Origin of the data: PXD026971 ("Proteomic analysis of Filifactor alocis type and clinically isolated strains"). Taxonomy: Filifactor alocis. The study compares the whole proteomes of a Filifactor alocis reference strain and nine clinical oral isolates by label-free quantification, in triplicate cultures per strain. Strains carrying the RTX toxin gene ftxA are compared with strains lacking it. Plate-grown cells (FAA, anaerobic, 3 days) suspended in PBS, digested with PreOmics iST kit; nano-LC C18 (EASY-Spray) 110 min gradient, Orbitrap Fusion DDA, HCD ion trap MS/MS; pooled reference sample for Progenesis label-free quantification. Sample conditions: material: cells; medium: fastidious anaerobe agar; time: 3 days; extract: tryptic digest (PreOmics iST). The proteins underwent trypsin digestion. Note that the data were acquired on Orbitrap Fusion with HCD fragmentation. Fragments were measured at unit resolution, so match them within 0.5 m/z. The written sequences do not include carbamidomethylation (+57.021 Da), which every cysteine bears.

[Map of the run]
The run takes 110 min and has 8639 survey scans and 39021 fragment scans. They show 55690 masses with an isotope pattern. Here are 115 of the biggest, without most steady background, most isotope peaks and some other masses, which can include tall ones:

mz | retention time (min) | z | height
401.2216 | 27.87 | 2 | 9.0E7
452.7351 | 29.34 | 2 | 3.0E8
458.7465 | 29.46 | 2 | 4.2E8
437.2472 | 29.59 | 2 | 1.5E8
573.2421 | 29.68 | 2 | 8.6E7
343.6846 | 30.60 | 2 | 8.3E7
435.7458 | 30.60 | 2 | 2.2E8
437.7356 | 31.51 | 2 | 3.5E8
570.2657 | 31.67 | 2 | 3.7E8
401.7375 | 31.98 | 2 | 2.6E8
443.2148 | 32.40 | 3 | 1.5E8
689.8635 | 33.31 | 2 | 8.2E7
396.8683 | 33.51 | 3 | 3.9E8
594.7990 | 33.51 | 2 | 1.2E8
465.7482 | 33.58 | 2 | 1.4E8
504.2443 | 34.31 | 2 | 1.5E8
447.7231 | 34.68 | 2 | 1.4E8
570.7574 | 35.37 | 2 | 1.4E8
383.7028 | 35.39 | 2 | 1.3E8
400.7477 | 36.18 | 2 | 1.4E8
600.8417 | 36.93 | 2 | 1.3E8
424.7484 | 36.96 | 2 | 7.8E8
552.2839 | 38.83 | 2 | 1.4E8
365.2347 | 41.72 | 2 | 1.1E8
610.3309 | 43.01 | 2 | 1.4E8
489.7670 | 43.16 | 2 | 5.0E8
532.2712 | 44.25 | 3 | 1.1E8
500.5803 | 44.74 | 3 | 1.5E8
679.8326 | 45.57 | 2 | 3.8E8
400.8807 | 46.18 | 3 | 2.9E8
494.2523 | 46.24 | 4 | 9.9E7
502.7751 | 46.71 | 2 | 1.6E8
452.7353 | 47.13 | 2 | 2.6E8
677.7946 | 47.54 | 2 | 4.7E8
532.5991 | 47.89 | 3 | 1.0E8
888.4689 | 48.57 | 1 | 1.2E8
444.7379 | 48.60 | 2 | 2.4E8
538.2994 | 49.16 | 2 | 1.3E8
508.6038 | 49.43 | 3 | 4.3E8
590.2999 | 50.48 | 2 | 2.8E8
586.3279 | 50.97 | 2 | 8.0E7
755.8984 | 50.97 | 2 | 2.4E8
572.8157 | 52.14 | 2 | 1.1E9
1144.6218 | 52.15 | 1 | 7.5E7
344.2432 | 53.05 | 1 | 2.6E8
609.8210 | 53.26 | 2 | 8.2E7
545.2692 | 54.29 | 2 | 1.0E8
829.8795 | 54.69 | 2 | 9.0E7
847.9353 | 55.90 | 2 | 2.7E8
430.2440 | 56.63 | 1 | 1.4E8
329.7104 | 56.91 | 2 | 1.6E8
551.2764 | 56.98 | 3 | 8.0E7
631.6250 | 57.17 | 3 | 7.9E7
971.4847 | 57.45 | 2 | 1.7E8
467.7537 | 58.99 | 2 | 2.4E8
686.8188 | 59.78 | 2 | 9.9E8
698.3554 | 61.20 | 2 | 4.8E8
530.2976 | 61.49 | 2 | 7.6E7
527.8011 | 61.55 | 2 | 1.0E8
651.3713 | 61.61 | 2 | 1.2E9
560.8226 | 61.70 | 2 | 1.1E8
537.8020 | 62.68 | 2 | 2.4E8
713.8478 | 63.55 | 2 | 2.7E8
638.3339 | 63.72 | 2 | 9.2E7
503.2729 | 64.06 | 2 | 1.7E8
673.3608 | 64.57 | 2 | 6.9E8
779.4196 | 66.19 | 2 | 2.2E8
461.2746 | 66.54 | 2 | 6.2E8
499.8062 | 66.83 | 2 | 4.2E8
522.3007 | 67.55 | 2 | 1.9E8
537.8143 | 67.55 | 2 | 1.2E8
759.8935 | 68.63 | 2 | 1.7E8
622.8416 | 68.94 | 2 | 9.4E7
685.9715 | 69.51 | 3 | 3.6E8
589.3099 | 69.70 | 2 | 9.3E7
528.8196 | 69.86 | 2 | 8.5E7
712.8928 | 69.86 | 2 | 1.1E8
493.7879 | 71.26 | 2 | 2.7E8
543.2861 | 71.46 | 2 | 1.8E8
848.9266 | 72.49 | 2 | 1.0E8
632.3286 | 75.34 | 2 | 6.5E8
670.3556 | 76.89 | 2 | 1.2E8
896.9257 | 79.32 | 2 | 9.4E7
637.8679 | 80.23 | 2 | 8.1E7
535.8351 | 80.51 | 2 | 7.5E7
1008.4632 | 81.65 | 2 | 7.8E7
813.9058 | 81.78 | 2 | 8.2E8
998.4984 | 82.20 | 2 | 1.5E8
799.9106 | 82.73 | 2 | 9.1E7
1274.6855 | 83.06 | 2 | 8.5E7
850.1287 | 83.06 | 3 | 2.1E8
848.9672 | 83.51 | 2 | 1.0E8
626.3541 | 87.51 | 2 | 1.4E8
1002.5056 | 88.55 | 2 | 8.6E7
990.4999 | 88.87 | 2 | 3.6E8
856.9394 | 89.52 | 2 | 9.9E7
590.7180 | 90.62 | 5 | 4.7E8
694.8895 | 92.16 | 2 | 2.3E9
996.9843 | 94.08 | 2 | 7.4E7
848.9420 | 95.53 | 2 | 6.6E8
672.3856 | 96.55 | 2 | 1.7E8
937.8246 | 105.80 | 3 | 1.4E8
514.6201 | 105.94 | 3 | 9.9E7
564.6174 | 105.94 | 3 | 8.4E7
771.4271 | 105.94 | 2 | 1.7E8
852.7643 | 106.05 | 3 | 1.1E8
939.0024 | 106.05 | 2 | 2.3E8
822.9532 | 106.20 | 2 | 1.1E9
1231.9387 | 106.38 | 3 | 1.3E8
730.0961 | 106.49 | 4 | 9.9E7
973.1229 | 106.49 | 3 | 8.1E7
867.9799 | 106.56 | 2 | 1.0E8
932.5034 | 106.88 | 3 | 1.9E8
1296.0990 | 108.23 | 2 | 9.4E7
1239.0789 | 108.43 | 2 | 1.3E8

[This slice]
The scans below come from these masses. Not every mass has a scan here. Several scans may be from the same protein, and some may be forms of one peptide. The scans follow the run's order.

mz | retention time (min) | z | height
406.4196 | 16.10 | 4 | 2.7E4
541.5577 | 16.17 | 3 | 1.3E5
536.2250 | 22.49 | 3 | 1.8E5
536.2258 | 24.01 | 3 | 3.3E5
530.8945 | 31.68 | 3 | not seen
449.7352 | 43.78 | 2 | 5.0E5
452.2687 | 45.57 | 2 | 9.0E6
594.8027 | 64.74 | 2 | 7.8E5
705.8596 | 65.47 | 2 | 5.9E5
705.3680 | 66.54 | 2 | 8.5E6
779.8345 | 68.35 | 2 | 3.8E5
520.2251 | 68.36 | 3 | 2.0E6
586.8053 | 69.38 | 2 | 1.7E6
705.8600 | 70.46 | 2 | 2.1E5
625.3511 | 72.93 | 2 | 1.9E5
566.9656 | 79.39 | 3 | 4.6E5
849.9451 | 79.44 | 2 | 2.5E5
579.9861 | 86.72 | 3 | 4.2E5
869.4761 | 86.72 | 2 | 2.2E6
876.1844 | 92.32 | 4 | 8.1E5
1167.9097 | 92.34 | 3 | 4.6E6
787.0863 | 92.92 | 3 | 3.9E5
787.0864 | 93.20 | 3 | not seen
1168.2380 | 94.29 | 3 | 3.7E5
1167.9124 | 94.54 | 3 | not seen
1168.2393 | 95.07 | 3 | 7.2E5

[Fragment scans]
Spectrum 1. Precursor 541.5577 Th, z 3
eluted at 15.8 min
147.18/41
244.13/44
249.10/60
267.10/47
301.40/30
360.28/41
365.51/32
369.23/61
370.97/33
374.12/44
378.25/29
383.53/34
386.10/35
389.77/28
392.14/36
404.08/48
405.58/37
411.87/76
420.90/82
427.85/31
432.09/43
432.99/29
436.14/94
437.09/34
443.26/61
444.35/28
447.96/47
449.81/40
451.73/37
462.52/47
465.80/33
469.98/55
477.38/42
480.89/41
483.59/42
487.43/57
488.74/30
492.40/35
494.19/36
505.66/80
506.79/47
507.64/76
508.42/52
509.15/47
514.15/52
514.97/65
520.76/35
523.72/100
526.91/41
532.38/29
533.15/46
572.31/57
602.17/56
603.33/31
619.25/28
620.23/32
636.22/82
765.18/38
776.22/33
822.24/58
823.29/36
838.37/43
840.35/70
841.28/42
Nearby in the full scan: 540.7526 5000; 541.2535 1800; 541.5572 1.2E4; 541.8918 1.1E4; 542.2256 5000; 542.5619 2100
Matched peaks: 147.18 [y1]; 267.10 [b2]; 392.14 [y7 2+ or b6 2+]; 404.08 [b3]; 420.90 [y8 2+ or b7 2+]; 436.14 [y4]; 437.09 [y4 13C]; 494.19 [b8 2+]; 533.15 [b4]; 619.25 [y6-NH3]; 620.23 [b5]; 636.22 [y6]; 840.35 [y8]; 841.28 [y8 13C]
Interpretation: EHHESYGM[Oxidation]EAAM[Oxidation]AK
Reliability: very strong
Protein: Rubredoxin (HMPREF0389_01462, D6GTM4)

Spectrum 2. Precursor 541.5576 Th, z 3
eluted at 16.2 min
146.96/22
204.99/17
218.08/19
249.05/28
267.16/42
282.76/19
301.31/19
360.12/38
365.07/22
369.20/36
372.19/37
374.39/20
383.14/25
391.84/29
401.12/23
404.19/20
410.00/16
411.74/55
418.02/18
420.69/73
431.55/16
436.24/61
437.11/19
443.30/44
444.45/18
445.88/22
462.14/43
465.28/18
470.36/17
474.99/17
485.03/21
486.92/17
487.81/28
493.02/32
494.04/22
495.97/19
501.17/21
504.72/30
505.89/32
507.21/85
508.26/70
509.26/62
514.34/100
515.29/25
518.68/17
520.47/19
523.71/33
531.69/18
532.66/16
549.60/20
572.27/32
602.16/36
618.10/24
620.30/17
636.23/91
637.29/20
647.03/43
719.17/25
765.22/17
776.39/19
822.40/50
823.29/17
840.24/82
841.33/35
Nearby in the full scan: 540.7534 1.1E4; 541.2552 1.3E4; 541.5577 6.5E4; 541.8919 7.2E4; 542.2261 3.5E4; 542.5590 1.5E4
The same precursor as scan 1 and at about the same time. Shared peaks include that scan's b3, b5, y1, y4 and y6.
Matched peaks: 146.96 [y1]; 218.08 [y2]; 249.05 [b2-H2O]; 267.16 [b2 or b4 2+]; 365.07 [y3]; 404.19 [b3]; 420.69 [y8 2+ or b7 2+]; 436.24 [y4]; 437.11 [y4 13C]; 507.21 [y5]; 620.30 [b5]; 636.23 [y6]; 637.29 [y6 13C]; 765.22 [b6-H2O or y7-H2O]; 840.24 [y8 or b7]
Interpretation: EHHESYGM[Oxidation]EAAM[Oxidation]AK
Reliability: very strong
Protein: Rubredoxin (HMPREF0389_01462, D6GTM4)

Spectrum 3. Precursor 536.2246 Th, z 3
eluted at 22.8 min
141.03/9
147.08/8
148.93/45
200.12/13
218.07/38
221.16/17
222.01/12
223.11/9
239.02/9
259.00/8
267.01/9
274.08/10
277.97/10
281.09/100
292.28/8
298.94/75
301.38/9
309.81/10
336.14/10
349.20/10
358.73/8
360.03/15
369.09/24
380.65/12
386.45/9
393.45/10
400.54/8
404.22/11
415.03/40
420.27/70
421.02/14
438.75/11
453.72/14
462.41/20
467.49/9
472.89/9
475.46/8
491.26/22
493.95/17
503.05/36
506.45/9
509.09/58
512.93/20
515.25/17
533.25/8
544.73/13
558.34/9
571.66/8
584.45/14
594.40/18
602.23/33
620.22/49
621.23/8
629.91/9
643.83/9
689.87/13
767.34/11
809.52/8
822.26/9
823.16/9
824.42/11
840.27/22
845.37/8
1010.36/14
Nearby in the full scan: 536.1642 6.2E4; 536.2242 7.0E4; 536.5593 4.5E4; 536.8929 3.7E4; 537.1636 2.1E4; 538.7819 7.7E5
Compared with scan 2, this peptide measures about 16.00 Da lighter. Recurring here: that scan's b3, y1 and y2. Shifted by that mass: scan 2's y3 to 349.20, y4 to 420.27, y5 to 491.26.
Matched peaks: 147.08 [y1]; 200.12 [y2-H2O]; 218.07 [y2]; 239.02 [a2]; 267.01 [b2 or b4 2+]; 281.09 [b7 3+]; 349.20 [y3]; 404.22 [b3]; 420.27 [y4]; 491.26 [y5]; 533.25 [b4]; 594.40 [b10 2+]; 602.23 [y11 2+ or b5-H2O]; 620.22 [b5 or y6]; 629.91 [b11 2+]; 767.34 [y7]; 822.26 [b7-H2O]; 824.42 [y8]; 840.27 [b7]
Interpretation: EHHESYGM[Oxidation]EAAMAK
Reliability: very strong
Protein: Rubredoxin (HMPREF0389_01462, D6GTM4)

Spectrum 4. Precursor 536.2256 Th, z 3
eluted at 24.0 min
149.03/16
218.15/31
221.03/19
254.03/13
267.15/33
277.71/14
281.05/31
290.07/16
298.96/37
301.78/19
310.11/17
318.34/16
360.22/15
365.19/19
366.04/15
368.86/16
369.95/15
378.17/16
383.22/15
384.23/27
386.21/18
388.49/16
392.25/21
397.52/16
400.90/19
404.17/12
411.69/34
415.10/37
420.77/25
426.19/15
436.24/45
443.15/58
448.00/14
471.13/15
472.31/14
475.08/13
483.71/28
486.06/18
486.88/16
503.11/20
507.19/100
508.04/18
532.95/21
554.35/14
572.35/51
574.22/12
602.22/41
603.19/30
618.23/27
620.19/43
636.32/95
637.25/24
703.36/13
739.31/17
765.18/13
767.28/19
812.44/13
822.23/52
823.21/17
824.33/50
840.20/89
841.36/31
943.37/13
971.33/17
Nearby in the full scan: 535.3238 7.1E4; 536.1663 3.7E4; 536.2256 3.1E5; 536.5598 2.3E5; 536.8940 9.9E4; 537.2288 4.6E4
Same precursor as scan 3. A modification may sit on another residue here, which would move the fragments between the two sites. Recurring here: scan 3's b3, b7, b7 3+, y2, y7 and y8.
Matched peaks: 218.15 [y2]; 267.15 [b2 or b4 2+]; 281.05 [b7 3+]; 365.19 [y3]; 384.23 [y7 2+]; 392.25 [b6 2+]; 404.17 [b3]; 411.69 [b7-H2O 2+]; 415.10 [b11 3+]; 420.77 [b7 2+]; 436.24 [y4]; 486.06 [b8 2+]; 507.19 [y5]; 508.04 [y5 13C]; 602.22 [y11 2+ or b5-H2O]; 618.23 [y6-H2O]; 620.19 [b5]; 636.32 [y6]; 637.25 [y6 13C]; 739.31 [y13 2+]; 767.28 [y7]; 824.33 [y8]; 840.20 [b7]; 841.36 [b7 13C]; 971.33 [b8]
Interpretation: EHHESYGMEAAM[Oxidation]AK
Reliability: very strong
Protein: Rubredoxin (HMPREF0389_01462, D6GTM4)

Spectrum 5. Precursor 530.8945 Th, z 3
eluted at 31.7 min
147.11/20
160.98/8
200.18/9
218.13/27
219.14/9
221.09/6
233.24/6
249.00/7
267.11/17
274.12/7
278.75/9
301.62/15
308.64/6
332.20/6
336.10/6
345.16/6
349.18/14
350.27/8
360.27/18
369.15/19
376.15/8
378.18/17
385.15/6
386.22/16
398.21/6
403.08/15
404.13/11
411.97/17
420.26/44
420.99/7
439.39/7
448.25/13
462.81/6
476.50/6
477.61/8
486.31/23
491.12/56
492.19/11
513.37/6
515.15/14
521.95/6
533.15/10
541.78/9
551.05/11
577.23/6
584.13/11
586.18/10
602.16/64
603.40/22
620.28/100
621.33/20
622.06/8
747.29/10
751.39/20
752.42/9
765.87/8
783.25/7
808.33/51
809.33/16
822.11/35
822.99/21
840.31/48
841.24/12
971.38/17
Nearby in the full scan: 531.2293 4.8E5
Compared with scan 3, the neutral mass is about 15.99 Da lighter. Shared peaks include that scan's b4, b7, y1, y2, y3, y4 and y5. Shifted by that mass, divided by the ion's charge: scan 3's b10 2+ to 586.18, b11 2+ to 622.06, y7 to 751.39, y8 to 808.33.
Matched peaks: 147.11 [y1]; 218.13 [y2]; 249.00 [b2-H2O]; 267.11 [b2]; 332.20 [y3-NH3]; 349.18 [y3]; 386.22 [b3-H2O]; 420.26 [y4]; 486.31 [b8 2+ or y9 2+]; 491.12 [y5]; 492.19 [y5 13C]; 515.15 [b4-H2O]; 533.15 [b4]; 541.78 [b9-H2O 2+]; 577.23 [b10-H2O 2+]; 586.18 [b10 2+]; 602.16 [b5-H2O]; 620.28 [y6 or b5]; 622.06 [b11 2+]; 751.39 [y7]; 752.42 [y7 13C]; 783.25 [b6]; 808.33 [y8]; 809.33 [y8 13C]; 840.31 [b7]; 841.24 [b7 13C]; 971.38 [y9 or b8]
Interpretation: EHHESYGMEAAMAK
Reliability: very strong
Protein: Rubredoxin (HMPREF0389_01462, D6GTM4)

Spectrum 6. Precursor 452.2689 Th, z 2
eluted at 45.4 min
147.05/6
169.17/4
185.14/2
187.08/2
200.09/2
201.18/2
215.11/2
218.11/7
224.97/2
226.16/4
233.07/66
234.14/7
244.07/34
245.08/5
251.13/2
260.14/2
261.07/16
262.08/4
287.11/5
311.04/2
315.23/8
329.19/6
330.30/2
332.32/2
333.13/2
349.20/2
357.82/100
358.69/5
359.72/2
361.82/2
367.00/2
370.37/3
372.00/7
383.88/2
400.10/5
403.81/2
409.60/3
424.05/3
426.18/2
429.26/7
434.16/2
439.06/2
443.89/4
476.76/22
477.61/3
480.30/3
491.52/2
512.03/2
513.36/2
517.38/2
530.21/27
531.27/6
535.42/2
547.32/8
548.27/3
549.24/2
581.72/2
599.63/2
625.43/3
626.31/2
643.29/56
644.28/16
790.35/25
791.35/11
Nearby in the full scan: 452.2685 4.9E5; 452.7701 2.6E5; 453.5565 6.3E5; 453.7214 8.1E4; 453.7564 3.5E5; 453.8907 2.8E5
Matched peaks: 147.05 [y1]; 215.11 [y4 2+]; 226.16 [y2-H2O]; 233.07 [a2]; 244.07 [y2]; 261.07 [b2]; 315.23 [y3]; 429.26 [y4]; 530.21 [y5]; 531.27 [y5 13C]; 643.29 [y6]; 644.28 [y6 13C]; 790.35 [y7]; 791.35 [y7 13C]
Interpretation: IFITNAPK
Reliability: very strong
Protein: Rubredoxin (HMPREF0389_01462, D6GTM4)

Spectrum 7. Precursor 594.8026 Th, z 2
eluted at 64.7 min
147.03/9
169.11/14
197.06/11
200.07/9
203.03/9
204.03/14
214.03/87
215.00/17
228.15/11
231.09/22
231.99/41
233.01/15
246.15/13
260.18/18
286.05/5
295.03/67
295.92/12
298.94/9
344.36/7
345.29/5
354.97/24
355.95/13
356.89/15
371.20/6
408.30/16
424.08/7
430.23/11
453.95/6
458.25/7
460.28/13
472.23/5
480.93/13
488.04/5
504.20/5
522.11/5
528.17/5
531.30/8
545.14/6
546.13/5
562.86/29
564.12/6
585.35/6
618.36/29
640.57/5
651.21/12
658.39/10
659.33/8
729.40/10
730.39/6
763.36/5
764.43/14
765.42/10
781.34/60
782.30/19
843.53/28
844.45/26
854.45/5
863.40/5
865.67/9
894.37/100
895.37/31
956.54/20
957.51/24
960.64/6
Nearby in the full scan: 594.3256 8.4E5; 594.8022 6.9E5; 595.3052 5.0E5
Matched peaks: 147.03 [y1]; 260.18 [y2]; 295.03 [b2]; 371.20 [y3-H2O]; 408.30 [b3]; 460.28 [y4]; 531.30 [y5]; 618.36 [y6]; 658.39 [b5]; 729.40 [b6]; 763.36 [y7-H2O]; 781.34 [y7]; 894.37 [y8]; 895.37 [y8 13C]
Interpretation: FM[Oxidation]IYSAAELK
Reliability: very strong
Protein: Rubredoxin (HMPREF0389_01462, D6GTM4)

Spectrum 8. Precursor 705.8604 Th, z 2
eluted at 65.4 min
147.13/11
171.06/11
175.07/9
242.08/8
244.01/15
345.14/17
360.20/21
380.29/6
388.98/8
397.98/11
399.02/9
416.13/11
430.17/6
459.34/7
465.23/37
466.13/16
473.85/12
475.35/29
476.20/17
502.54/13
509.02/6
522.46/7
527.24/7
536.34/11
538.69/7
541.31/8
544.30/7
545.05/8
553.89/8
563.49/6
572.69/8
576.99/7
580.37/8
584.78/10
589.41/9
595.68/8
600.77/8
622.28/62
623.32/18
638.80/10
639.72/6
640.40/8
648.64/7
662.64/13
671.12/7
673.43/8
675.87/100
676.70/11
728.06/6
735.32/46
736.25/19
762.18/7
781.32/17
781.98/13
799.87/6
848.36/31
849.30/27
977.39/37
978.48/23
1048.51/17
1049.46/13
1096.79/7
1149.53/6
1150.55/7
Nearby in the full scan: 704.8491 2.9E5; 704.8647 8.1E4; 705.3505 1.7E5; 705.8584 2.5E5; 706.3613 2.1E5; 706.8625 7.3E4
Matched peaks: 147.13 [y1]; 175.07 [b2]; 244.01 [b3-H2O]; 345.14 [b4-H2O]; 360.20 [y3]; 416.13 [b5-H2O]; 475.35 [y4]; 545.05 [b6-H2O]; 622.28 [y5]; 623.32 [y5 13C]; 735.32 [y6]; 736.25 [y6 13C]; 848.36 [y7]; 977.39 [y8]; 978.48 [y8 13C]; 1048.51 [y9]; 1049.46 [y9 13C]; 1149.53 [y10]
Interpretation: SSSTAELIFN[Deamidated]NVK
Reliability: strong
Protein: Rubredoxin (HMPREF0389_01462, D6GTM4)

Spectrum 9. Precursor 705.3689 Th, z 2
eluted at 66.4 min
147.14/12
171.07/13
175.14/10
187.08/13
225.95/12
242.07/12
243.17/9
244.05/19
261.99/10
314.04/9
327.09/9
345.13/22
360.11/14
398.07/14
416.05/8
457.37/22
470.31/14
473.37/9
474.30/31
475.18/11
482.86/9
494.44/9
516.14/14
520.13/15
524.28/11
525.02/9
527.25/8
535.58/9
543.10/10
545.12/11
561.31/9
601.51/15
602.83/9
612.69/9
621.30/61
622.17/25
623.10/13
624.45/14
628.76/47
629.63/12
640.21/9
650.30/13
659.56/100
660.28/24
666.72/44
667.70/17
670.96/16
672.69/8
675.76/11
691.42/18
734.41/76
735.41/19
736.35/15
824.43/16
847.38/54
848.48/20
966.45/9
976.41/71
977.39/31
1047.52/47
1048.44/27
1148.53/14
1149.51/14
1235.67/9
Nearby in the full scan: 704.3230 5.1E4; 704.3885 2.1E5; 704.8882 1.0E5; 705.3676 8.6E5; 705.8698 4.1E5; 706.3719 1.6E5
Compared with scan 8, the neutral mass is about 0.98 Da lighter. Recurring here: scan 8's b2, y1 and y3.
Matched peaks: 147.14 [y1]; 175.14 [b2]; 244.05 [b3-H2O]; 261.99 [b3]; 345.13 [b4-H2O]; 360.11 [y3]; 416.05 [b5-H2O]; 474.30 [y4]; 475.18 [y4 13C]; 524.28 [y9 2+]; 545.12 [b6-H2O]; 621.30 [y5]; 622.17 [y5 13C]; 734.41 [y6]; 735.41 [y6 13C]; 847.38 [y7]; 848.48 [y7 13C]; 976.41 [y8]; 977.39 [y8 13C]; 1047.52 [y9]; 1048.44 [y9 13C]; 1148.53 [y10]; 1235.67 [y11]
Interpretation: SSSTAELIFNNVK
Reliability: very strong
Protein: Rubredoxin (HMPREF0389_01462, D6GTM4)

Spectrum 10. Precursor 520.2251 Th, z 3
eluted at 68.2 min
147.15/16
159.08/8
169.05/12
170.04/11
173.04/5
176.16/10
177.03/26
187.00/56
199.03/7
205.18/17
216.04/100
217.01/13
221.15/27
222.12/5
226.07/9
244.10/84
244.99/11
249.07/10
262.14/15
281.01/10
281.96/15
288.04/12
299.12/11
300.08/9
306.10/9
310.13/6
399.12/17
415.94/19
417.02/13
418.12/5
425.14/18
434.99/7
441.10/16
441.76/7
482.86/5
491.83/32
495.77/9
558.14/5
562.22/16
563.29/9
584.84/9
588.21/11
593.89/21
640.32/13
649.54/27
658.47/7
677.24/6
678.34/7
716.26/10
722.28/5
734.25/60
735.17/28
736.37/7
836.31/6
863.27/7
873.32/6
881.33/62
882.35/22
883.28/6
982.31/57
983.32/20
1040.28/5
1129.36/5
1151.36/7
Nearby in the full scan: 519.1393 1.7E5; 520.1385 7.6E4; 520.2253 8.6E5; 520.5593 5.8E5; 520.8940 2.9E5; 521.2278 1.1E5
Matched peaks: 147.15 [y1]; 159.08 [Imm-W]; 187.00 [b3 2+]; 216.04 [a2]; 226.07 [b2-H2O]; 244.10 [b2]; 262.14 [y2]; 425.14 [y3]; 441.10 [y7 2+]; 482.86 [y8-H2O 2+]; 491.83 [y8 2+]; 562.22 [y4]; 584.84 [y10-H2O 2+]; 593.89 [y10 2+]; 640.32 [b11-H2O 2+]; 649.54 [b11 2+ or y11-H2O 2+]; 658.47 [y11 2+]; 677.24 [y5]; 678.34 [b6]; 716.26 [y6-H2O]; 734.25 [y6]; 735.17 [y6 13C]; 863.27 [y7-H2O]; 881.33 [y7]; 982.31 [y8]; 983.32 [y8 13C]; 1129.36 [y9]
Interpretation: GWEGFTFGDHYDK
Reliability: very strong
Protein: Rubredoxin (HMPREF0389_01462, D6GTM4)

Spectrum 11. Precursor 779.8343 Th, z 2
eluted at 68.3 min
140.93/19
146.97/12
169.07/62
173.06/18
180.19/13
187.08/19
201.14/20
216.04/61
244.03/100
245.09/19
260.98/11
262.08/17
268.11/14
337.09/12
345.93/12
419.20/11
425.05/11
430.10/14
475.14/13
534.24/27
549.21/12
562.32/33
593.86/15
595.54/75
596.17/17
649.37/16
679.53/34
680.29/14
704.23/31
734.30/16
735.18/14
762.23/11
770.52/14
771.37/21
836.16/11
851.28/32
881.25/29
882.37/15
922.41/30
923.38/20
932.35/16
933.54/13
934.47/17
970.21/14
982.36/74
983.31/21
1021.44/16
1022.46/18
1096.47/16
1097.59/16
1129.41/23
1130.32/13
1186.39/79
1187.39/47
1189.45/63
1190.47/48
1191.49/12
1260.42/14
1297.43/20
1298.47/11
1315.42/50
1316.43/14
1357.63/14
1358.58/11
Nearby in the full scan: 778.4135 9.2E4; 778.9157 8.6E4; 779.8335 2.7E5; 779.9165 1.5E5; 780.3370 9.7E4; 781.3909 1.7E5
Same neutral mass as scan 10, at another charge and at about the same time. Recurring here: that scan's y2, y3, y4, y6, y7, y8, y9 and y10 2+.
Matched peaks: 146.97 [y1]; 216.04 [a2]; 244.03 [b2]; 262.08 [y2]; 425.05 [y3]; 430.10 [b4]; 549.21 [a5]; 562.32 [y4]; 593.86 [y10 2+]; 649.37 [b11 2+ or y11-H2O 2+]; 734.30 [y6]; 881.25 [y7]; 982.36 [y8]; 983.31 [y8 13C]; 1129.41 [y9]; 1130.32 [y9 13C]; 1186.39 [y10]; 1187.39 [y10 13C]; 1297.43 [b11]; 1315.42 [y11]; 1316.43 [y11 13C]
Interpretation: GWEGFTFGDHYDK
Reliability: very strong
Protein: Rubredoxin (HMPREF0389_01462, D6GTM4)

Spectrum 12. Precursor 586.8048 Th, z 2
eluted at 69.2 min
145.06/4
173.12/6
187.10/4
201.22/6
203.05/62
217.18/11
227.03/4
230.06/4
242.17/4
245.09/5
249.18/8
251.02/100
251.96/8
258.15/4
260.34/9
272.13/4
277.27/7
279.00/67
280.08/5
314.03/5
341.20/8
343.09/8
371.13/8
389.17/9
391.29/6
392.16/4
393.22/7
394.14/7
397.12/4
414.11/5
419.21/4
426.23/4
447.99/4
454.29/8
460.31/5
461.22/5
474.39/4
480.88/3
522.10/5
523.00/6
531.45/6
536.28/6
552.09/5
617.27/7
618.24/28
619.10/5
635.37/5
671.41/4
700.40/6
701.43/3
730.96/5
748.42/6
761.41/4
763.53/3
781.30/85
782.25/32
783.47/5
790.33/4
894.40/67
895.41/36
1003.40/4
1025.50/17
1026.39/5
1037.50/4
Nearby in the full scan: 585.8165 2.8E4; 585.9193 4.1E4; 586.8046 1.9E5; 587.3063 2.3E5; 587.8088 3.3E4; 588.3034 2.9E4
Relative to scan 7, the neutral mass is about 16.00 Da lighter. Recurring here: that scan's y4, y6, y7 and y8. Moved by the same mass: that scan's b2 to 279.00, b3 to 392.16.
Matched peaks: 242.17 [y2-H2O]; 251.02 [a2]; 279.00 [b2]; 371.13 [y3-H2O]; 389.17 [y3]; 392.16 [b3]; 460.31 [y4]; 618.24 [y6]; 619.10 [y6 13C]; 781.30 [y7]; 782.25 [y7 13C]; 894.40 [y8]; 895.41 [y8 13C]; 1025.50 [y9]
Interpretation: FMIYSAAELK
Reliability: very strong
Protein: Rubredoxin (HMPREF0389_01462, D6GTM4)

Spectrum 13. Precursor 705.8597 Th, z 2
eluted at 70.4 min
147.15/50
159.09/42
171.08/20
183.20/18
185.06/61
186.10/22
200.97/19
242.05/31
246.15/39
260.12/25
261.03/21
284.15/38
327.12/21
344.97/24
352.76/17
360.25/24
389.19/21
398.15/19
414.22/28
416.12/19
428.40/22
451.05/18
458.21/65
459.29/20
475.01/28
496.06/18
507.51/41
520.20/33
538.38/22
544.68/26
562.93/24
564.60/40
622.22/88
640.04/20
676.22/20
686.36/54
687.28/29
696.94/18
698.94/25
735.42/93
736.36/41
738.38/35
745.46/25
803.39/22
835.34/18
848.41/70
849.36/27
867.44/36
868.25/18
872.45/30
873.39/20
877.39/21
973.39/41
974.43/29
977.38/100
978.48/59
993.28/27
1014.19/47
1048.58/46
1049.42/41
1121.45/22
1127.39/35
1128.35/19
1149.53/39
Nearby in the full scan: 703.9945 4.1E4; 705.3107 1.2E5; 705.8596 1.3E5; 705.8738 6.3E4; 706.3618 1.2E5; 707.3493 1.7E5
Same precursor as scan 8, but 5 min later. The peaks in common include scan 8's y3, y4, y5, y6, y7, y8, y9 and y10.
Matched peaks: 147.15 [y1]; 246.15 [y2]; 344.97 [b4-H2O]; 360.25 [y3]; 416.12 [b5-H2O]; 475.01 [y4]; 622.22 [y5]; 676.22 [b7]; 696.94 [precursor-H2O 2+]; 735.42 [y6]; 736.36 [y6 13C]; 848.41 [y7]; 849.36 [y7 13C]; 977.38 [y8]; 978.48 [y8 13C]; 1048.58 [y9]; 1149.53 [y10]
Interpretation: SSSTAELIFN[Deamidated]NVK
Reliability: moderate
Competing matches: SSSTAELIFNN[Deamidated]VK, very weak
Protein: Rubredoxin (HMPREF0389_01462, D6GTM4)

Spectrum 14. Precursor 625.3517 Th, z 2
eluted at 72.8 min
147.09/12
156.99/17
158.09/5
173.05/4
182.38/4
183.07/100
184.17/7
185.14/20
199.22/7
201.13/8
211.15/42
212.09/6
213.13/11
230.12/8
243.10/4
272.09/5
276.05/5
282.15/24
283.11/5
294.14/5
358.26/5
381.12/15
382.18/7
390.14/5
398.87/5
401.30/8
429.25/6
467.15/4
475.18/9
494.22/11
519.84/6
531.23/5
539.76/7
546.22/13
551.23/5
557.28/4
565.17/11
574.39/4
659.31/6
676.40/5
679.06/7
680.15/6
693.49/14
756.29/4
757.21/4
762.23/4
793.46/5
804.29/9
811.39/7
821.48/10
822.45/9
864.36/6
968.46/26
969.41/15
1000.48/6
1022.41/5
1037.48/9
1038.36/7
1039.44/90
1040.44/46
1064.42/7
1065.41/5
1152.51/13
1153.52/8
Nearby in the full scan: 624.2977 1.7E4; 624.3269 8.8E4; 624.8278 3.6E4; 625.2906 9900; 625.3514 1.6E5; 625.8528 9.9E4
Matched peaks: 147.09 [y1]; 183.07 [a2]; 211.15 [b2]; 276.05 [y2-H2O]; 282.15 [b3]; 294.14 [y2]; 381.12 [y3]; 401.30 [a4]; 429.25 [b4]; 494.22 [y4]; 557.28 [b5]; 565.17 [y5]; 676.40 [y6-NH3]; 693.49 [y6]; 756.29 [b7]; 804.29 [y7-NH3]; 821.48 [y7]; 968.46 [y8]; 969.41 [y8 13C]; 1022.41 [y9-NH3]; 1039.44 [y9]; 1040.44 [y9 13C]; 1152.51 [y10]; 1153.52 [y10 13C]
Interpretation: PIAFQQAISFK
Reliability: very strong
Protein: Rubredoxin (HMPREF0389_01462, D6GTM4)

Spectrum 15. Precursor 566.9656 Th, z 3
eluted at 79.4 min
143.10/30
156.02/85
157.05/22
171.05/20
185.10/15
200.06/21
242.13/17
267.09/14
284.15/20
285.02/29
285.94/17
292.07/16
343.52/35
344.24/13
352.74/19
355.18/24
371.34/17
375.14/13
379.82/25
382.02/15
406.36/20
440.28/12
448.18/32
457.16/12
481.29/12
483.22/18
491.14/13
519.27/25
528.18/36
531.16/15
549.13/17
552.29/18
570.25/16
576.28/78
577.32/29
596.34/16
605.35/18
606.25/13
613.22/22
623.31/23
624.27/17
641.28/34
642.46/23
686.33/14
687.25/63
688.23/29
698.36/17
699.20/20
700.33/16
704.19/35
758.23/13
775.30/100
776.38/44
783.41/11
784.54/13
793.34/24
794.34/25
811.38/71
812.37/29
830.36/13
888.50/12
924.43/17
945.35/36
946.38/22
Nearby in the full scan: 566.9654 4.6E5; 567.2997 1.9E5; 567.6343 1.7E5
Matched peaks: 143.10 [a2 or y2 2+]; 156.02 [y1]; 171.05 [b2]; 284.15 [b3]; 285.02 [y2]; 352.74 [y6 2+]; 355.18 [b4]; 406.36 [b9 2+]; 448.18 [y3]; 519.27 [y4]; 552.29 [b6-H2O]; 570.25 [b6]; 576.28 [y5]; 577.32 [y5 13C]; 623.31 [b7-H2O]; 641.28 [b7]; 687.25 [y6-NH3]; 688.23 [y6-NH3 13C]; 704.19 [y6]; 758.23 [y7-NH3]; 775.30 [y7]; 776.38 [y7 13C]; 793.34 [y16 2+]; 811.38 [b9]; 812.37 [b9 13C]; 888.50 [y8]; 924.43 [b10]; 945.35 [y9]; 946.38 [y9 13C]
Interpretation: IGIASQALGIAQGAYEH
Reliability: very strong
Protein: Rubredoxin (HMPREF0389_01462, D6GTM4)

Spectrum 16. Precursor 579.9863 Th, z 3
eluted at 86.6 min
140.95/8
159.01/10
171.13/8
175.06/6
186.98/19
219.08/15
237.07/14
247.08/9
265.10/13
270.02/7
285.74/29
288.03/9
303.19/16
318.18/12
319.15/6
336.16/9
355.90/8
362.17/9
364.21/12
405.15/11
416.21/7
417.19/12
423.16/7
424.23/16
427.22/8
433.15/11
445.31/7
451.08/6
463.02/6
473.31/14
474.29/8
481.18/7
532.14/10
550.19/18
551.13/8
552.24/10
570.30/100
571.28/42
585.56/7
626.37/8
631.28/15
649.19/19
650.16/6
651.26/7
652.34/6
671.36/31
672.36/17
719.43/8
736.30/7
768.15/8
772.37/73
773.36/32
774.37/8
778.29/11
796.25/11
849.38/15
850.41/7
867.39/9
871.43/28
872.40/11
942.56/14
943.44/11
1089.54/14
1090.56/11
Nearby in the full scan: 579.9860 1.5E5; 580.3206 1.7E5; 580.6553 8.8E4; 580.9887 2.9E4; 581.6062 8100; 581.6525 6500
Matched peaks: 159.01 [a2]; 186.98 [b2]; 237.07 [y5 2+]; 270.02 [b3-H2O]; 285.74 [y6 2+]; 288.03 [b3]; 303.19 [y3]; 336.16 [y7 2+]; 416.21 [y4]; 423.16 [a4]; 427.22 [y9-H2O 2+]; 433.15 [b4-H2O]; 451.08 [b4]; 473.31 [y5]; 532.14 [b5-H2O]; 550.19 [b5]; 551.13 [b5 13C]; 570.30 [y6]; 571.28 [y6 13C]; 631.28 [b6-H2O]; 649.19 [b6]; 650.16 [b6 13C]; 671.36 [y7]; 672.36 [y7 13C]; 772.37 [y8]; 773.36 [y8 13C]; 778.29 [b7-H2O]; 796.25 [b7 or b16 2+]; 849.38 [b8-H2O]; 850.41 [b8-H2O 13C]; 867.39 [b8]; 871.43 [y9]; 872.40 [y9 13C]; 942.56 [y10]; 943.44 [y10 13C]; 1089.54 [y11]; 1090.56 [y11 13C]
Interpretation: ADTYVVFAVTTPGIGVK
Reliability: very strong
Protein: Rubredoxin (HMPREF0389_01462, D6GTM4)

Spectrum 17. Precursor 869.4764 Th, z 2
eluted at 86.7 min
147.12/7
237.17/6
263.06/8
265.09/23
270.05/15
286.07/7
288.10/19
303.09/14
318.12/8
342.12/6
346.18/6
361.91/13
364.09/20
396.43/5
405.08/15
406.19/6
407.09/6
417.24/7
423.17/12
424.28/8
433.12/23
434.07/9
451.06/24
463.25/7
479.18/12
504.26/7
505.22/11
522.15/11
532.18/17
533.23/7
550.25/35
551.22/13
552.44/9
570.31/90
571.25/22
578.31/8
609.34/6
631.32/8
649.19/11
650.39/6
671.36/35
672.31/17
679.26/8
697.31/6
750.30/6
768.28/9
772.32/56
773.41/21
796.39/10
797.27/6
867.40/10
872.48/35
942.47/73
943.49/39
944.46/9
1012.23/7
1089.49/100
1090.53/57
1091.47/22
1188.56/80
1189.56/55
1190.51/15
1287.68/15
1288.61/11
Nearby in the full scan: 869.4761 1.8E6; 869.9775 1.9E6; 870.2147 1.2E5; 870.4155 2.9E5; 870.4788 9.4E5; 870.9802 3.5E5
Same neutral mass as scan 16, in a different charge state and at about the same time. The peaks in common include scan 16's b6, b8, y3, y6, y7, y8, y10 and y11.
Matched peaks: 147.12 [y1]; 270.05 [b3-H2O]; 286.07 [y3-NH3]; 288.10 [b3]; 303.09 [y3]; 423.17 [a4]; 433.12 [b4-H2O]; 434.07 [b4-H2O 13C]; 451.06 [b4]; 522.15 [a5]; 532.18 [b5-H2O]; 533.23 [b5-H2O 13C]; 550.25 [b5]; 551.22 [b5 13C]; 570.31 [y6]; 571.25 [y6 13C]; 631.32 [b6-H2O]; 649.19 [b6]; 671.36 [y7]; 672.31 [y7 13C]; 768.28 [a7]; 772.32 [y8]; 773.41 [y8 13C]; 796.39 [b7]; 797.27 [b7 13C]; 867.40 [b8]; 942.47 [y10]; 943.49 [y10 13C]; 1089.49 [y11]; 1090.53 [y11 13C]; 1188.56 [y12]; 1189.56 [y12 13C]; 1287.68 [y13]; 1288.61 [y13 13C]
Interpretation: ADTYVVFAVTTPGIGVK
Reliability: very strong
Protein: Rubredoxin (HMPREF0389_01462, D6GTM4)

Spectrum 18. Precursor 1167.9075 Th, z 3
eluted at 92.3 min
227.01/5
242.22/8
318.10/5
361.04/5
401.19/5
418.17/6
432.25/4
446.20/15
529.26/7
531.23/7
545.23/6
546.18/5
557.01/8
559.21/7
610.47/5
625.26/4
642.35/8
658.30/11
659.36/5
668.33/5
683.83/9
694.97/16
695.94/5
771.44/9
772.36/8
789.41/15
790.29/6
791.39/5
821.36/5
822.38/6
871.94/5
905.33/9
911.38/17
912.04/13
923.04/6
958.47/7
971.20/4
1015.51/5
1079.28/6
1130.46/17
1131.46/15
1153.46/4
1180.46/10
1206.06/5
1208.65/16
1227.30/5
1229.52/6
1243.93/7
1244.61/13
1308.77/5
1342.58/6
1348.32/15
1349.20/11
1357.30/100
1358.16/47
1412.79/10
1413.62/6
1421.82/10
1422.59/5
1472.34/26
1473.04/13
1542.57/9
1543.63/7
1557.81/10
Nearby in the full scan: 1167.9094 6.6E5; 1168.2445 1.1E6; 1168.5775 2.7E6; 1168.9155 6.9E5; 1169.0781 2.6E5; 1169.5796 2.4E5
Matched peaks: 242.22 [b3]; 318.10 [y3]; 418.17 [a5]; 432.25 [y4]; 446.20 [b5]; 531.23 [a6]; 545.23 [y5]; 559.21 [b6]; 642.35 [b7-H2O]; 658.30 [y6]; 659.36 [y6 13C]; 789.41 [b8]; 790.29 [b8 13C]; 821.36 [y7]; 905.33 [y27 3+]; 958.47 [y8]; 1015.51 [b10]; 1130.46 [y10]; 1131.46 [y10 13C]; 1180.46 [y23 2+]; 1206.06 [b26-H2O 2+]; 1208.65 [y24 2+]; 1229.52 [y11]; 1244.61 [y25 2+]; 1308.77 [y26 2+]; 1342.58 [y12]; 1348.32 [y27-H2O 2+]; 1357.30 [y27 2+]; 1412.79 [y28-H2O 2+]; 1421.82 [y28 2+]; 1472.34 [y29 2+]; 1542.57 [y14]; 1543.63 [y14 13C]
Interpretation: IGAFGLTEPEAGSDAGGTQTVAELVGDHYILNGNK
Reliability: very strong
Protein: Rubredoxin (HMPREF0389_01462, D6GTM4)

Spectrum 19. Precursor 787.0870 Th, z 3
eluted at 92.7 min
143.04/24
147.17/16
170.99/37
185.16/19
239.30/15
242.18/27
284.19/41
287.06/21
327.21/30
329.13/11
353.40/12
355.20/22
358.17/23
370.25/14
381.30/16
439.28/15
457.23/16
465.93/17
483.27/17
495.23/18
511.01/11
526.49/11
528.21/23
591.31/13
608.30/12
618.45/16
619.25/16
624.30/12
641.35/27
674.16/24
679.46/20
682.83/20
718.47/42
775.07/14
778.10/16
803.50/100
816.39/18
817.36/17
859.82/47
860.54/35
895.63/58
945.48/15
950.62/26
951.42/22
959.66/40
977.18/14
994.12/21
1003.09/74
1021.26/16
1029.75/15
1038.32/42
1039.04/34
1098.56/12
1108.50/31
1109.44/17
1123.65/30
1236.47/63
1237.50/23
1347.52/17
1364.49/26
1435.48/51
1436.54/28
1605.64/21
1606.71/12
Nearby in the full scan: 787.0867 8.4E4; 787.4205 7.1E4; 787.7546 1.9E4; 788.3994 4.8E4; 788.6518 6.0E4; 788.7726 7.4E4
Relative to scan 15, the neutral mass is about 660.36 Da heavier. Shared peaks include that scan's b2, b3, b4 and b7. Shifted by that mass: that scan's y1 to 816.39 (y7 here), y2 to 945.48 (y8 here), y3 to 1108.50 (y9 here), y5 to 1236.47 (y11 here), y6 to 1364.49 (y12 here).
Matched peaks: 143.04 [a2]; 147.17 [y1]; 170.99 [b2]; 284.19 [b3]; 327.21 [a4]; 355.20 [b4]; 381.30 [y3]; 495.23 [y4]; 608.30 [y5]; 619.25 [y11 2+]; 624.30 [b7-NH3]; 641.35 [b7]; 679.46 [y6]; 682.83 [y12 2+]; 718.47 [y13 2+]; 775.07 [y14 2+]; 803.50 [y15 2+]; 816.39 [y7]; 859.82 [y16 2+]; 895.63 [y17 2+]; 945.48 [y8]; 950.62 [y18-H2O 2+]; 959.66 [y18 2+]; 994.12 [y19-H2O 2+]; 1003.09 [y19 2+]; 1038.32 [y20 2+]; 1108.50 [y9]; 1109.44 [y9 13C]; 1123.65 [y22 2+ or b12]; 1236.47 [y11]; 1237.50 [y11 13C]; 1347.52 [y12-NH3]; 1364.49 [y12]; 1435.48 [y13]; 1436.54 [y13 13C]; 1605.64 [y15]; 1606.71 [y15 13C]
Interpretation: IGIASQALGIAQGAYEHALNYAK
Reliability: very strong
Protein: Rubredoxin (HMPREF0389_01462, D6GTM4)

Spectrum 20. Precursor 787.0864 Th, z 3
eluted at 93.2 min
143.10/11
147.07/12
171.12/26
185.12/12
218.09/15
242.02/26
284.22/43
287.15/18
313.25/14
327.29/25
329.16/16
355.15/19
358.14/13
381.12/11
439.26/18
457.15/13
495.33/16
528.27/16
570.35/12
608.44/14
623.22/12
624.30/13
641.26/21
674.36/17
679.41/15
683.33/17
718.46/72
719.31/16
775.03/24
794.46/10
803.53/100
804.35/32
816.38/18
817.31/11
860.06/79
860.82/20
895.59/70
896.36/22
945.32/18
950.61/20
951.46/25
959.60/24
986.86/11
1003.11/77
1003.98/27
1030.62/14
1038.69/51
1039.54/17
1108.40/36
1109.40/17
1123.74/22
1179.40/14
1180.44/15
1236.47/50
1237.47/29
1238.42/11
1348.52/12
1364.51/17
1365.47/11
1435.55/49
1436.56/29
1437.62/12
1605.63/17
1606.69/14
Same precursor as scan 19 and at about the same time. Recurring here: scan 19's y14 2+, y15, y15 2+, y16 2+, y17 2+, y18 2+, y19 2+ and y20 2+.
Matched peaks: 143.10 [a2]; 147.07 [y1]; 171.12 [b2]; 218.09 [y2]; 284.22 [b3]; 355.15 [b4]; 381.12 [y3]; 495.33 [y4]; 570.35 [b6]; 608.44 [y5]; 623.22 [b7-H2O]; 624.30 [b7-NH3]; 641.26 [b7]; 679.41 [y6]; 683.33 [y12 2+]; 718.46 [y13 2+]; 775.03 [y14 2+]; 794.46 [y15-H2O 2+ or b9-NH3]; 803.53 [y15 2+]; 816.38 [y7]; 817.31 [y7 13C]; 860.06 [y16 2+]; 895.59 [y17 2+]; 945.32 [y8]; 950.61 [y18-H2O 2+]; 959.60 [y18 2+]; 1003.11 [y19 2+]; 1038.69 [y20 2+]; 1108.40 [y9]; 1109.40 [y9 13C]; 1123.74 [y22 2+ or b12]; 1179.40 [y10]; 1180.44 [b13]; 1236.47 [y11]; 1237.47 [y11 13C]; 1364.51 [y12]; 1365.47 [y12 13C]; 1435.55 [y13]; 1436.56 [y13 13C]; 1605.63 [y15]; 1606.69 [y15 13C]
Interpretation: IGIASQALGIAQGAYEHALNYAK
Reliability: very strong
Protein: Rubredoxin (HMPREF0389_01462, D6GTM4)

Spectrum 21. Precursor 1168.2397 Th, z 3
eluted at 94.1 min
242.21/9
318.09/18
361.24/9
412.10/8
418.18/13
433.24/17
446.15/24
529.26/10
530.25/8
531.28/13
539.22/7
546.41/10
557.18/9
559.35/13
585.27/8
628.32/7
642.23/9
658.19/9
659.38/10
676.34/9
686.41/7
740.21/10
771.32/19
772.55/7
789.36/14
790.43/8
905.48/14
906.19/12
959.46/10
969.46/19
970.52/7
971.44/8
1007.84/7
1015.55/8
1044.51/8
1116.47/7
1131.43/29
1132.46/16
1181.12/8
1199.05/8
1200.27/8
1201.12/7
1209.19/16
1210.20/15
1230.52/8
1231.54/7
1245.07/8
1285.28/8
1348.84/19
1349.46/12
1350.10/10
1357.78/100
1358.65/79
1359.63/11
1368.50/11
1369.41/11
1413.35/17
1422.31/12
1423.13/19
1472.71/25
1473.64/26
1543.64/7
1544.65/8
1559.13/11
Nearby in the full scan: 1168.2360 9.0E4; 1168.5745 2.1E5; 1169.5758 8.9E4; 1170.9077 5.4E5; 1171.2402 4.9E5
Compared with scan 18, the neutral mass is about 1.00 Da heavier. The peaks in common include that scan's b5, b6, b8, y3, y25 2+, y27 2+, y27 3+ and y28 2+.
Matched peaks: 242.21 [b3]; 318.09 [y3]; 418.18 [a5]; 433.24 [y4]; 446.15 [b5]; 529.26 [y5-NH3]; 531.28 [a6]; 559.35 [b6]; 642.23 [b7-H2O or y6-NH3]; 659.38 [y6]; 771.32 [b8-H2O]; 789.36 [b8]; 790.43 [b8 13C]; 905.48 [y27 3+]; 959.46 [y8]; 971.44 [b21-H2O 2+]; 1044.51 [y20 2+]; 1131.43 [y10]; 1132.46 [y10 13C]; 1200.27 [y24-H2O 2+]; 1209.19 [y24 2+]; 1230.52 [y11 or b13]; 1245.07 [y25 2+]; 1348.84 [y27-H2O 2+]; 1357.78 [y27 2+]; 1422.31 [y28 2+]; 1423.13 [b29 2+]; 1472.71 [y13]; 1473.64 [b16]; 1543.64 [y14]; 1544.65 [y14 13C]
Interpretation: IGAFGLTEPEAGSDAGGTQTVAELVGDHYILN[Deamidated]GNK
Reliability: strong
Protein: Rubredoxin (HMPREF0389_01462, D6GTM4)

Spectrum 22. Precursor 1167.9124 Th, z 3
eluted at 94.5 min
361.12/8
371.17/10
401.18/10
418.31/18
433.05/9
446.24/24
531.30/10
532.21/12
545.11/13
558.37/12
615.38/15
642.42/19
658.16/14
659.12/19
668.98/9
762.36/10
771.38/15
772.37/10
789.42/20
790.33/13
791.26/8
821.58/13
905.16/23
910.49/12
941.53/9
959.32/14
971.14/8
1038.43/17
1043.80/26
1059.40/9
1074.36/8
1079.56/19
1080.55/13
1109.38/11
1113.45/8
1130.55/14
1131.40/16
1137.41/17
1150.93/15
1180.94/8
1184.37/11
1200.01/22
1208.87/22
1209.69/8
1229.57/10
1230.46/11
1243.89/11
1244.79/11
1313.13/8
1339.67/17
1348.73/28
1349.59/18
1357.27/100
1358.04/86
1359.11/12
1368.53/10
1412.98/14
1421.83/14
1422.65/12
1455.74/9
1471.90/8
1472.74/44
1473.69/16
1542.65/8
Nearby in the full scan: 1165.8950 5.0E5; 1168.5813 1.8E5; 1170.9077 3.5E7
Same precursor as scan 18, but 2 min later. Shared peaks include scan 18's b8, y5, y10, y11, y14, y24 2+, y27 2+ and y28 2+.
Matched peaks: 361.12 [a4]; 371.17 [b4-H2O]; 446.24 [b5]; 531.30 [a6]; 545.11 [y5]; 615.38 [y11 2+]; 642.42 [b7-H2O]; 658.16 [y18 3+ or y6]; 771.38 [b8-H2O]; 789.42 [b8]; 821.58 [y7 or y15 2+]; 941.53 [y8-NH3]; 1043.80 [y20 2+]; 1113.45 [y10-NH3]; 1130.55 [y10]; 1137.41 [b24 2+]; 1208.87 [y24 2+]; 1229.57 [y11]; 1230.46 [b13]; 1357.27 [y27 2+]; 1421.83 [y28 2+]; 1455.74 [b16-H2O]; 1471.90 [y13]; 1542.65 [y14]
Interpretation: IGAFGLTEPEAGSDAGGTQTVAELVGDHYILNGNK
Reliability: strong
Protein: Rubredoxin (HMPREF0389_01462, D6GTM4)

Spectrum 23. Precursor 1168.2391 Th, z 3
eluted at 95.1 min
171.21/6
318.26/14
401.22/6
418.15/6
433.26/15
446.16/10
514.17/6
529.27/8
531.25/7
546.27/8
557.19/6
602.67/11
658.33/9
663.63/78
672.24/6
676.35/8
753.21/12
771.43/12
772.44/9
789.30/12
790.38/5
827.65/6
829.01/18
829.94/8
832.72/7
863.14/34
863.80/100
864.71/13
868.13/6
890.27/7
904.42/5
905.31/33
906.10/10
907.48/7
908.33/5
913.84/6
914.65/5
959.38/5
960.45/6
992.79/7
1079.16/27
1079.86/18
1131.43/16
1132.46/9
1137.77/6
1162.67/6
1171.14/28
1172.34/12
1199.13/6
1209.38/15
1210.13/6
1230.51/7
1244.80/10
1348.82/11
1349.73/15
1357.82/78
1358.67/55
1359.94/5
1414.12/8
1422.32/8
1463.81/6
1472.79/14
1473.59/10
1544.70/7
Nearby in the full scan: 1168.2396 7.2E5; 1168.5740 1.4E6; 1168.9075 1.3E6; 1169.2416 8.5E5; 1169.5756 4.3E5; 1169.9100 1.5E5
The same precursor as scan 21. The peaks in common include that scan's y4, y8, y10, y24 2+, y25 2+, y27 2+, y27 3+ and y28 2+.
Matched peaks: 171.21 [b2]; 318.26 [y3]; 418.15 [a5]; 433.26 [y4]; 446.16 [b5]; 529.27 [y5-NH3]; 531.25 [a6]; 546.27 [y5]; 658.33 [y18 3+]; 672.24 [y12 2+]; 771.43 [b8-H2O]; 789.30 [b8]; 790.38 [b8 13C]; 905.31 [y27 3+]; 959.38 [y8]; 1079.86 [y21 2+]; 1131.43 [y10]; 1132.46 [y10 13C]; 1209.38 [y24 2+]; 1244.80 [y25 2+]; 1348.82 [y27-H2O 2+]; 1357.82 [y27 2+]; 1422.32 [y28 2+]; 1463.81 [y29-H2O 2+]; 1472.79 [y13 or y29 2+]
Interpretation: IGAFGLTEPEAGSDAGGTQTVAELVGDHYILN[Deamidated]GNK
Reliability: strong
Protein: Rubredoxin (HMPREF0389_01462, D6GTM4)

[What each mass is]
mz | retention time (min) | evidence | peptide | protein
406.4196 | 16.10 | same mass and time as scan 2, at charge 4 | EHHESYGM[Oxidation]EAAM[Oxidation]AK | Rubredoxin (D6GTM4)
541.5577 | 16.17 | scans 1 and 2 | EHHESYGM[Oxidation]EAAM[Oxidation]AK | Rubredoxin (D6GTM4)
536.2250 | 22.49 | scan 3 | EHHESYGM[Oxidation]EAAMAK | Rubredoxin (D6GTM4)
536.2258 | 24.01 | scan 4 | EHHESYGMEAAM[Oxidation]AK | Rubredoxin (D6GTM4)
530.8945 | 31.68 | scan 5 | EHHESYGMEAAMAK | Rubredoxin (D6GTM4)
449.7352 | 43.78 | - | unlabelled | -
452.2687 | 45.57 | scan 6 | IFITNAPK | Rubredoxin (D6GTM4)
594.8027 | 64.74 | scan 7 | FM[Oxidation]IYSAAELK | Rubredoxin (D6GTM4)
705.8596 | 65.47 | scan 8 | SSSTAELIFN[Deamidated]NVK | Rubredoxin (D6GTM4)
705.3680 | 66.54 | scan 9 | SSSTAELIFNNVK | Rubredoxin (D6GTM4)
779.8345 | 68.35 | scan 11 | GWEGFTFGDHYDK | Rubredoxin (D6GTM4)
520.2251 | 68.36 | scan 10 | GWEGFTFGDHYDK | Rubredoxin (D6GTM4)
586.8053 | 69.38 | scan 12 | FMIYSAAELK | Rubredoxin (D6GTM4)
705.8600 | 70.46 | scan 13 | SSSTAELIFN[Deamidated]NVK (site uncertain) | Rubredoxin (D6GTM4)
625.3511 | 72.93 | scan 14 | PIAFQQAISFK | Rubredoxin (D6GTM4)
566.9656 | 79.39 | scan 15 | IGIASQALGIAQGAYEH | Rubredoxin (D6GTM4)
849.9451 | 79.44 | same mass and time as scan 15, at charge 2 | IGIASQALGIAQGAYEH | Rubredoxin (D6GTM4)
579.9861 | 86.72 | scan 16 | ADTYVVFAVTTPGIGVK | Rubredoxin (D6GTM4)
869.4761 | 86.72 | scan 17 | ADTYVVFAVTTPGIGVK | Rubredoxin (D6GTM4)
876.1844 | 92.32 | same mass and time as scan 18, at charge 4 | IGAFGLTEPEAGSDAGGTQTVAELVGDHYILNGNK | Rubredoxin (D6GTM4)
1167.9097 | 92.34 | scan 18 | IGAFGLTEPEAGSDAGGTQTVAELVGDHYILNGNK | Rubredoxin (D6GTM4)
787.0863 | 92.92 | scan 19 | IGIASQALGIAQGAYEHALNYAK | Rubredoxin (D6GTM4)
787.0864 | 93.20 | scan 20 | IGIASQALGIAQGAYEHALNYAK | Rubredoxin (D6GTM4)
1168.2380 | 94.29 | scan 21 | IGAFGLTEPEAGSDAGGTQTVAELVGDHYILN[Deamidated]GNK | Rubredoxin (D6GTM4)
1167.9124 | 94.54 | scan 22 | IGAFGLTEPEAGSDAGGTQTVAELVGDHYILNGNK | Rubredoxin (D6GTM4)
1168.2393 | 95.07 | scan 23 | IGAFGLTEPEAGSDAGGTQTVAELVGDHYILN[Deamidated]GNK | Rubredoxin (D6GTM4)

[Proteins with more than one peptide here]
- Scans 1, 2, 3, 4, 5, 6, 7, 8, 9, 10, 11, 12, 13, 14, 15, 16, 17, 18, 19, 20, 21, 22 and 23: 10 peptides of Rubredoxin (HMPREF0389_01462, D6GTM4). These scans cover residues 120-179, 189-201, 206-218, 244-266, 274-284 and 297-320 of its 643 residues.